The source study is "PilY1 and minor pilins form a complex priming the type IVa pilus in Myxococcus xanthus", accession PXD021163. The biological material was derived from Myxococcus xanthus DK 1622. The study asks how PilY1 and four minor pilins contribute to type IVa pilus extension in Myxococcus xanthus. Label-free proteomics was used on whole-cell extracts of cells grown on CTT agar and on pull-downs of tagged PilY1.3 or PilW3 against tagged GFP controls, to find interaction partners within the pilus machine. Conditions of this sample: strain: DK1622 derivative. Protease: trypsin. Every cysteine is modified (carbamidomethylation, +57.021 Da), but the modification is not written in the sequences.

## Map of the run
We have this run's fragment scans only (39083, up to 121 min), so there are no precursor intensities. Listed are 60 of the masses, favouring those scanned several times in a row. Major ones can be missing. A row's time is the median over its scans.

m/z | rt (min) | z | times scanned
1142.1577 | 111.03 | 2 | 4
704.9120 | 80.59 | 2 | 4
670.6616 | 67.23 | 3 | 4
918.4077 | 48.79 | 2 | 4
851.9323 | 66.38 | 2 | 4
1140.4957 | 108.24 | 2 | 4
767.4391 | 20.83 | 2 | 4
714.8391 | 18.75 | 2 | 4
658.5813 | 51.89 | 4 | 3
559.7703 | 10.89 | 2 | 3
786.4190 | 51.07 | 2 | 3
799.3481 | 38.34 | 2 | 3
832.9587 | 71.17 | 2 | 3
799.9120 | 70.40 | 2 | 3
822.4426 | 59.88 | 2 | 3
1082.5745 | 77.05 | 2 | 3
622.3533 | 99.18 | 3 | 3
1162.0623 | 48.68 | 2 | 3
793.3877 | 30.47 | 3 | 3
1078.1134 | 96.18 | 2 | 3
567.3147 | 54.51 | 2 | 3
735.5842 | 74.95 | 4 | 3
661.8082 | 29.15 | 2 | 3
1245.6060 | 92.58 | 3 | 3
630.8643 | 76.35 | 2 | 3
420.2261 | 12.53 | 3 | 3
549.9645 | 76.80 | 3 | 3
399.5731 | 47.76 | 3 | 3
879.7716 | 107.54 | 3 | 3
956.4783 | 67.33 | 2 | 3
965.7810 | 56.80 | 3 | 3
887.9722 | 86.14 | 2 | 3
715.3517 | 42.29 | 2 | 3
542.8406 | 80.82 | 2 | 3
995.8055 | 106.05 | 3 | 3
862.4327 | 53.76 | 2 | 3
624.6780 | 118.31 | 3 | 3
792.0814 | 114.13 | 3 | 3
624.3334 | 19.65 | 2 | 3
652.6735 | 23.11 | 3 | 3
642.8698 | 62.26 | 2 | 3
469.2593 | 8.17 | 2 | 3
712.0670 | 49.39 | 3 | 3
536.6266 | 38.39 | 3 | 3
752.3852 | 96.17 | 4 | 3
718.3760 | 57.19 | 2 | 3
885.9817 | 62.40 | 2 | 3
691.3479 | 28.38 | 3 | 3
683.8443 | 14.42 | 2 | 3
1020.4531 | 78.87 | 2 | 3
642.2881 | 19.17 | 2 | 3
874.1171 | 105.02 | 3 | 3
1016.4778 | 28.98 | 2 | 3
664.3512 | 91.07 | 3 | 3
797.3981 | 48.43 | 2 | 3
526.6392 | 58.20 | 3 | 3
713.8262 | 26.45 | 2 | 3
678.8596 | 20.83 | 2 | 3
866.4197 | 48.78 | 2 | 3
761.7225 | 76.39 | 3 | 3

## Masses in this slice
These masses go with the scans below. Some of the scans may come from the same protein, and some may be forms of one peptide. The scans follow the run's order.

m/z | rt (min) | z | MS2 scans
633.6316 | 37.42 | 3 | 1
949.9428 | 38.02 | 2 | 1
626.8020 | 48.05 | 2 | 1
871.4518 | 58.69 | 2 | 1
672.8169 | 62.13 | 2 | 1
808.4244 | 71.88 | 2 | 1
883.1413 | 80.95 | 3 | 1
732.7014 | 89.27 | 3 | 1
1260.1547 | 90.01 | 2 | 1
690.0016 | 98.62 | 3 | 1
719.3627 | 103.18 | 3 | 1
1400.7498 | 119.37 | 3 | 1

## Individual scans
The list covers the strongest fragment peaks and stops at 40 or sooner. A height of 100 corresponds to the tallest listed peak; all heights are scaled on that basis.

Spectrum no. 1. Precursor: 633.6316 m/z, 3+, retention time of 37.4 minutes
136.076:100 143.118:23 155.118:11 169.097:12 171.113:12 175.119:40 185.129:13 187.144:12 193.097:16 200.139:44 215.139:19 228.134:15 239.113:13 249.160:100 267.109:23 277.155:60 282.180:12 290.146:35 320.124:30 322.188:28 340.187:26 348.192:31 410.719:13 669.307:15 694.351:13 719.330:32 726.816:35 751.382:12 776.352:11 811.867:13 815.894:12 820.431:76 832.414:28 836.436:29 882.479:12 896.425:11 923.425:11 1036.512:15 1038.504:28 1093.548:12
Peak annotations:
y1 +R 175.119
y2 +D 290.146
y7 820.431
y7++ 410.719
y9 +SE 1036.512
y12++ +GDE 669.307
y13++ +N(deam) 726.816
y14++ +V 776.352
y15++ +A 811.867
b2 +YL 277.155
b3 +A 348.192
a2 249.160
int. AV-CO 143.118
int. AV 171.113
int. LA 185.129
Imm-Y 136.076
ID: YLAVN(deam)GDESEPGTFKDR [0.98]

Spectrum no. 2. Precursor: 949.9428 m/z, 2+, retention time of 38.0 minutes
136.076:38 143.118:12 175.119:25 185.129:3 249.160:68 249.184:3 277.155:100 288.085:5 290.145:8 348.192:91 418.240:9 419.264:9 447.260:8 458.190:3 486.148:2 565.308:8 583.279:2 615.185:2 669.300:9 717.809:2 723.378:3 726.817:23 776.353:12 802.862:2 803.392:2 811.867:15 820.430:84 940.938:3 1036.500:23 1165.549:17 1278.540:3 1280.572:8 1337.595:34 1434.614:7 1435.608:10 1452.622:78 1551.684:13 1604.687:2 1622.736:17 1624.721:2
Same neutral mass as scan 1, at another charge. Recurring here: that scan's y1, y2, y7, y9, y12++, y13++, y14++ and y15++.
Peak annotations:
y1 +R 175.119
y2 +D 290.145
y3 +K 418.240
y4 +F 565.308
y6 +GT 723.378
y7 +P 820.430
y9 +SE 1036.500
y10 +E 1165.549
y10++ 583.279
y11 +D 1280.572
y12 +G 1337.595
y12++ 669.300
y13 +N(deam) 1452.622
y13++ 726.817
y14 +V 1551.684
y14++ 776.353
y15 +A 1622.736
y15++ 811.867
b2 +YL 277.155
b3 +A 348.192
b4 +V 447.260
y13-H2O 1434.614
y13-NH3 1435.608
y13-H2O++ 717.809
y15-H2O++ 802.862
a2 249.160
a4 419.264
parent-H2O++ 940.938
int. LA 185.129
int. N(deam)GD 288.085
Imm-Y 136.076
ID: YLAVN(deam)GDESEPGTFKDR [0.99]

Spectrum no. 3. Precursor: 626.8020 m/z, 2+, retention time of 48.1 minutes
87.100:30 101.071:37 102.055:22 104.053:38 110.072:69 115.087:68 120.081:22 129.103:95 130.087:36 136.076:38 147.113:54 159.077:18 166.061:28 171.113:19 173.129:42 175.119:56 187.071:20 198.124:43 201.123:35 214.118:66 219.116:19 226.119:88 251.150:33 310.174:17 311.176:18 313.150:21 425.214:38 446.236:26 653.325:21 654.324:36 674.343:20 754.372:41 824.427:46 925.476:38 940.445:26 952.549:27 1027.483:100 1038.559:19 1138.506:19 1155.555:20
Peak annotations:
y1 +R 175.119
y3 +SY 425.214
y5 +LD 653.325
y6 +T 754.372
y7 +W 940.445
y8 +S 1027.483
b2 +PQ 226.119
b3 +S 313.150
y9-NH3 1138.506
a2 198.124
Imm-Q 101.071
Imm-Y 136.076
ID: PQSWTLDSYR [0.99]

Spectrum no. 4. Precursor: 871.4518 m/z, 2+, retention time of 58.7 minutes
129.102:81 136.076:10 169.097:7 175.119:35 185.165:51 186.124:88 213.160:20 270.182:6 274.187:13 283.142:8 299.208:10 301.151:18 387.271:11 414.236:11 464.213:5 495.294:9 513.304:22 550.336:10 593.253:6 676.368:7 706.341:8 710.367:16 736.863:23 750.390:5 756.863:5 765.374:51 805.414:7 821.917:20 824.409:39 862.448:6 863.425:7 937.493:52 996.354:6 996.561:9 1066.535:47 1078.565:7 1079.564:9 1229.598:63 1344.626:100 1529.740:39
Peak annotations:
y1 +R 175.119
y2 +V 274.187
y3 +L 387.271
y4 +Y 550.336
y5 +C 710.367
y6 +N 824.409
y7 +L 937.493
y8 +E 1066.535
y9 +Y 1229.598
y10 +D 1344.626
y11++ +K 736.863
y12 +G 1529.740
y12++ 765.374
y13++ +L 821.917
b2 +VL 213.160
b3 +G 270.182
b5 +KD 513.304
b6 +Y 676.368
b7 +E 805.414
y12-NH3++ 756.863
b5-H2O 495.294
a2 185.165
parent-H2O++ 862.448
int. GK 186.124
int. LGK 299.208
int. GKD 301.151
int. LGKD 414.236
int. GKDY 464.213
Imm-Y 136.076
ID: VLGKDYELNCYLVR [0.99]

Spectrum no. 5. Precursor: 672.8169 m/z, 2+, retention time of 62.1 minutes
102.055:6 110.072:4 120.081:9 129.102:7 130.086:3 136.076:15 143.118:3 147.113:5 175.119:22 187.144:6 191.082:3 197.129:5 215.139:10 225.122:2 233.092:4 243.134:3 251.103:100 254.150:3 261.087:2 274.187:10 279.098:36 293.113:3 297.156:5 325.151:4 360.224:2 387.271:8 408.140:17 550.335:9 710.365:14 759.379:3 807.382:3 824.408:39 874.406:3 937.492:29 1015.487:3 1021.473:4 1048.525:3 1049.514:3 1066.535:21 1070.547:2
Against scan 4, this peptide measures about 397.27 Da lighter. The peaks in common include scan 4's y1, y2, y3, y4, y5, y6, y7 and y8. Moved by the same mass: scan 4's b6 to 279.098 (b2 here), b7 to 408.140 (b3 here).
Peak annotations:
y1 +R 175.119
y2 +V 274.187
y3 +L 387.271
y4 +Y 550.335
y5 +C 710.365
y6 +N 824.408
y7 +L 937.492
y8 +E 1066.535
b2 +DY 279.098
b3 +E 408.140
y6-NH3 807.382
y8-H2O 1048.525
y8-NH3 1049.514
b2-H2O 261.087
a2 251.103
int. EL-CO 215.139
int. EL-H2O 225.122
int. EL 243.134
int. YE 293.113
Imm-E 102.055
Imm-Y 136.076
ID: DYELNCYLVR [0.99]

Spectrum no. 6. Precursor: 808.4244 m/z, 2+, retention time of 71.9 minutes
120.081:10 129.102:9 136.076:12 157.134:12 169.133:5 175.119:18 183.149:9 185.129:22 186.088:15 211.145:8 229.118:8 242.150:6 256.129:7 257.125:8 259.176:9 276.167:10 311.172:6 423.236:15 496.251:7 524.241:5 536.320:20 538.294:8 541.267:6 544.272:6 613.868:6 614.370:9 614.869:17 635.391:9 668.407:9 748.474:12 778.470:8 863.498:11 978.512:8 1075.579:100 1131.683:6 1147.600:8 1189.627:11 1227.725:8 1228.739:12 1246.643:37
Peak annotations:
y1 +R 175.119
y2 +T 276.167
y3 +F 423.236
y4 +L 536.320
y5 +V 635.391
y6 +L 748.474
y7 +D 863.498
y9 +PD 1075.579
y9++ 538.294
y10 +N 1189.627
y11 +G 1246.643
b2 +LA 185.129
b3 +G 242.150
a2 157.134
int. GQ 186.088
int. DL 229.118
int. AGQ 257.125
Imm-F 120.081
ID: LAGQGNPDDLVLFTR [0.99]

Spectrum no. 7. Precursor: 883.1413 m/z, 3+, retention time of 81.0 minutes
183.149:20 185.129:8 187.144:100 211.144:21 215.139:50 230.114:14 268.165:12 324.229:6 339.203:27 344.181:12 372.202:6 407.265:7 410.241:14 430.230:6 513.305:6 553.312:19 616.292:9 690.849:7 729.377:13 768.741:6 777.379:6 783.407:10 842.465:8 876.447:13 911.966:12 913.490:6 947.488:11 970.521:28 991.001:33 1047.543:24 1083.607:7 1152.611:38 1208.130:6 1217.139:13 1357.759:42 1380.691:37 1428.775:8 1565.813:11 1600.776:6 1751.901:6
Peak annotations:
y4 553.312
y11 1380.691
y11++ 690.849
y13 +GK 1565.813
y13++ 783.407
y14 +W 1751.901
y14++ 876.447
y15++ +A 911.966
y16++ +A 947.488
y17++ +S 991.001
y18++ +I 1047.543
y20++ +PI 1152.611
y20+++ 768.741
y21++ +E 1217.139
b2 +TI 215.139
b3 +E 344.181
y21-H2O++ 1208.130
a2 187.144
int. PI-CO 183.149
int. PI 211.144
int. SAA 230.114
int. PII 324.229
int. WGK 372.202
ID: TIEPIISAAWGKPQSWTLDSYRK [0.90]

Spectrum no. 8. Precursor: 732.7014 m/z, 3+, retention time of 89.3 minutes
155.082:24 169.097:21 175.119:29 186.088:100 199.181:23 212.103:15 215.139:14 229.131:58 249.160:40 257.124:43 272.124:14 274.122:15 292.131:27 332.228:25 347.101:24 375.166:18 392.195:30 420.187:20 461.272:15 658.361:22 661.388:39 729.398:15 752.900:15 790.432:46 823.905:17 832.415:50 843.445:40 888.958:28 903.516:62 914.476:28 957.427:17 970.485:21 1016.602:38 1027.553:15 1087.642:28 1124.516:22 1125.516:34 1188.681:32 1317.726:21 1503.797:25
Peak annotations:
y3 +GKK 332.228
y4 +E 461.272
y6 +SL 661.388
y7 +E 790.432
y8 +L 903.516
y9 +L 1016.602
y10 +A 1087.642
y11 +T 1188.681
y12 +E 1317.726
y14 +GE 1503.797
y15++ +C 832.415
y16++ +I 888.958
y17++ +Y 970.485
b3 +GAG 186.088
b4 +A 257.124
b5 +Y 420.187
y15-NH3++ 823.905
a4 229.131
a5 392.195
int. IC 274.122
int. GAY 292.131
int. CGE 347.101
ID: GAGAYICGEETALLESLEGKK [0.99]

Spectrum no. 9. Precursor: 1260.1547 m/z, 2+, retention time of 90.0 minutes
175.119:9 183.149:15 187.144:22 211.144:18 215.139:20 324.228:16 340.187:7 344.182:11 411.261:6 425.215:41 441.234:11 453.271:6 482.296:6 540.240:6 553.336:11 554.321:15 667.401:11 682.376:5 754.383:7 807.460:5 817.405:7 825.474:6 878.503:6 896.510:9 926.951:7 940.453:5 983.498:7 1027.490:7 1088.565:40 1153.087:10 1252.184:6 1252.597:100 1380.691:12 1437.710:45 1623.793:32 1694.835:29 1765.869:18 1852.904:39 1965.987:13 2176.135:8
Relative to scan 7, the neutral mass is about 128.11 Da lighter. The peaks in common include that scan's b2 and b3. Moved by the same mass, divided by the ion's charge: scan 7's y4 to 425.215 (y3 here), y11 to 1252.597 (y10 here), y13 to 1437.710 (y12 here), y14 to 1623.793 (y13 here), y17++ to 926.951 (y16++ here).
Peak annotations:
y1 +R 175.119
y3 +SY 425.215
y4 +D 540.240
y7 +WTL 940.453
y8 +S 1027.490
y10 +PQ 1252.597
y11 +K 1380.691
y12 +G 1437.710
y13 +W 1623.793
y14 +A 1694.835
y15 +A 1765.869
y16 +S 1852.904
y16++ 926.951
y17 +I 1965.987
y17++ 983.498
y19 +PI 2176.135
y19++ 1088.565
y20++ +E 1153.087
b2 +TI 215.139
b3 +E 344.182
b4 +P 441.234
b5 +I 554.321
b6 +I 667.401
b8 +SA 825.474
b9 +A 896.510
b8-H2O 807.460
b9-H2O 878.503
a2 187.144
int. PI-CO 183.149
int. PI 211.144
int. PII 324.228
int. IEP 340.187
int. PIIS 411.261
int. IEPI 453.271
int. PIISA 482.296
int. PIISAA 553.336
ID: TIEPIISAAWGKPQSWTLDSYR [0.99]

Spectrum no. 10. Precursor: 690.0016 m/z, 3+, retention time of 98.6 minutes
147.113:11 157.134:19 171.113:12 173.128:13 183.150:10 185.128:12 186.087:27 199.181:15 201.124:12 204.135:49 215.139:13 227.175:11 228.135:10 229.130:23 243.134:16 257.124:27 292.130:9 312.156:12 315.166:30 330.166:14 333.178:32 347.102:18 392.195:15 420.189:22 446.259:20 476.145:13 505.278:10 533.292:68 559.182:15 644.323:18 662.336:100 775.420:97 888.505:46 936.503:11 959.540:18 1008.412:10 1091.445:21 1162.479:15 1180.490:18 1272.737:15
Relative to scan 8, this peptide measures about 128.10 Da lighter. The peaks in common include that scan's b3, b4 and b5. Moved by the same mass: scan 8's y3 to 204.135 (y2 here), y4 to 333.178 (y3 here), y6 to 533.292 (y5 here), y7 to 662.336 (y6 here), y8 to 775.420 (y7 here).
Peak annotations:
y1 +K 147.113
y2 +G 204.135
y3 +E 333.178
y4 +L 446.259
y5 +S 533.292
y6 +E 662.336
y7 +L 775.420
y8 +L 888.505
y9 +A 959.540
b3 +GAG 186.087
b4 +A 257.124
b5 +Y 420.189
b10 1008.412
b12 +TA 1180.490
y3-H2O 315.166
y6-H2O 644.323
b11-H2O 1091.445
b12-H2O 1162.479
a4 229.130
a5 392.195
int. AL-CO 157.134
int. SL-CO 173.128
int. AL 185.128
int. LL-CO 199.181
int. SL 201.124
int. LE-CO 215.139
int. LL 227.175
int. LE 243.134
int. GAY 292.130
int. LES-H2O 312.156
int. LES 330.166
int. CGE 347.102
int. CGEE 476.145
ID: GAGAYICGEETALLESLEGK [0.99]

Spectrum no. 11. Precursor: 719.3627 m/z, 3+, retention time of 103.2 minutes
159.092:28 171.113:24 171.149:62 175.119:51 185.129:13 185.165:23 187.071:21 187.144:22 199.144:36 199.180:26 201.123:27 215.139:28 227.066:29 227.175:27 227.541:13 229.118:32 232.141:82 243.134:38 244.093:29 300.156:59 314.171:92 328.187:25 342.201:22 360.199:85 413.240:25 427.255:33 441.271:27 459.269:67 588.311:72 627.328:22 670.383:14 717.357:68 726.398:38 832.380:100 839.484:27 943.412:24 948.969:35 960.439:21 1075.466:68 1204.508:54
Peak annotations:
y1 +R 175.119
y2 +G 232.141
y3 +Q 360.199
y4 +V 459.269
y5 +E 588.311
y6 +E 717.357
y7 +D 832.380
y8 +Q 960.439
y9 +D 1075.466
y10 +E 1204.508
b2 +VV 199.144
b3 +D 314.171
b4 +L 427.255
b7 +LGE 726.398
b8 +L 839.484
y8-NH3 943.412
a2 171.149
int. LG 171.113
int. GE 187.071
int. LL-CO 199.180
int. DL-CO 201.123
int. EL-CO 215.139
int. LL 227.175
int. DL 229.118
int. EL 243.134
int. DQ 244.093
int. LGE 300.156
int. VDL 328.187
int. DLL 342.201
int. LLGE 413.240
int. VDLL 441.271
ID: VVDLLGELLEDQDEEVQGR [0.99]

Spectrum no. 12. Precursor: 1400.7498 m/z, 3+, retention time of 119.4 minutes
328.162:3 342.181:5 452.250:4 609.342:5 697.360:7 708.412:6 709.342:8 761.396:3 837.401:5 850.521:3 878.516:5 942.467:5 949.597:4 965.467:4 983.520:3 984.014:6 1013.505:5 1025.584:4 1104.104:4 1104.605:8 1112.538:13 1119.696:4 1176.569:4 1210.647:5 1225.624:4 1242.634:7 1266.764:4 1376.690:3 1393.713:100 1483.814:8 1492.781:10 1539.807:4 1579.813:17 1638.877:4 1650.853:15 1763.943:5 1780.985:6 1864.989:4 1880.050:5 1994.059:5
Peak annotations:
y4 452.250
y8 837.401
y9 +Q 965.467
y10 +F 1112.538
y11 +I 1225.624
y13 +PA 1393.713
y13++ 697.360
y14 +V 1492.781
y15 +S 1579.813
y16 +A 1650.853
y17 +L 1763.943
y18 +T 1864.989
b8 850.521
b9 +V 949.597
b11 +GL 1119.696
b12 +F 1266.764
b14 +GC 1483.814
b17 +PTV 1780.985
b18 +V 1880.050
b21++ +NNV 1104.104
y13-NH3 1376.690
int. VNN 328.162
int. PPF 342.181
int. PPFPAV 609.342
b21++ isotope 1104.605
ID: LKPPFPAVVGLFGCPTVVNNVETLASVPAIFQQGAEAYAK [0.99]

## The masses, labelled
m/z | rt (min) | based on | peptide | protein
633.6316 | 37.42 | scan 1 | YLAVN(deam)GDESEPGTFKDR | NADH-quinone oxidoreductase subunit F (Q1DDC8)
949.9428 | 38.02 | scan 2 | YLAVN(deam)GDESEPGTFKDR | NADH-quinone oxidoreductase subunit F (Q1DDC8)
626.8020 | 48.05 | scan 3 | PQSWTLDSYR | NADH-quinone oxidoreductase subunit F (Q1DDC8)
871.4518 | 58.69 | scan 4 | VLGKDYELNCYLVR | NADH-quinone oxidoreductase subunit F (Q1DDC8)
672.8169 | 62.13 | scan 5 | DYELNCYLVR | NADH-quinone oxidoreductase subunit F (Q1DDC8)
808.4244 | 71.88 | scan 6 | LAGQGNPDDLVLFTR | PBS lyase HEAT-like repeat protein (Q1D5Q3)
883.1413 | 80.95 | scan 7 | TIEPIISAAWGKPQSWTLDSYRK | NADH-quinone oxidoreductase subunit F (Q1DDC8)
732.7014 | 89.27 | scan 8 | GAGAYICGEETALLESLEGKK | NADH-quinone oxidoreductase subunit F (Q1DDC8)
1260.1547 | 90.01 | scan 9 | TIEPIISAAWGKPQSWTLDSYR | NADH-quinone oxidoreductase subunit F (Q1DDC8)
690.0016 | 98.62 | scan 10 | GAGAYICGEETALLESLEGK | NADH-quinone oxidoreductase subunit F (Q1DDC8)
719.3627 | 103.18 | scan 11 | VVDLLGELLEDQDEEVQGR | PBS lyase HEAT-like repeat protein (Q1D5Q3)
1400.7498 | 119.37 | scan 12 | LKPPFPAVVGLFGCPTVVNNVETLASVPAIFQQGAEAYAK | NADH-quinone oxidoreductase subunit F (Q1DDC8)

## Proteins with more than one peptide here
- Scans 1, 2, 3, 4, 5, 7, 8, 9, 10 and 12: 9 peptides of NADH-quinone oxidoreductase subunit F (MXAN_1085, Q1DDC8). These scans cover residues 7-29, 82-98, 156-190 and 195-234 of its 446 residues.
- Scans 6 and 11: 2 peptides of PBS lyase HEAT-like repeat protein (MXAN_3838, Q1D5Q3). These scans cover residues 44-58 and 83-101 of its 706 residues.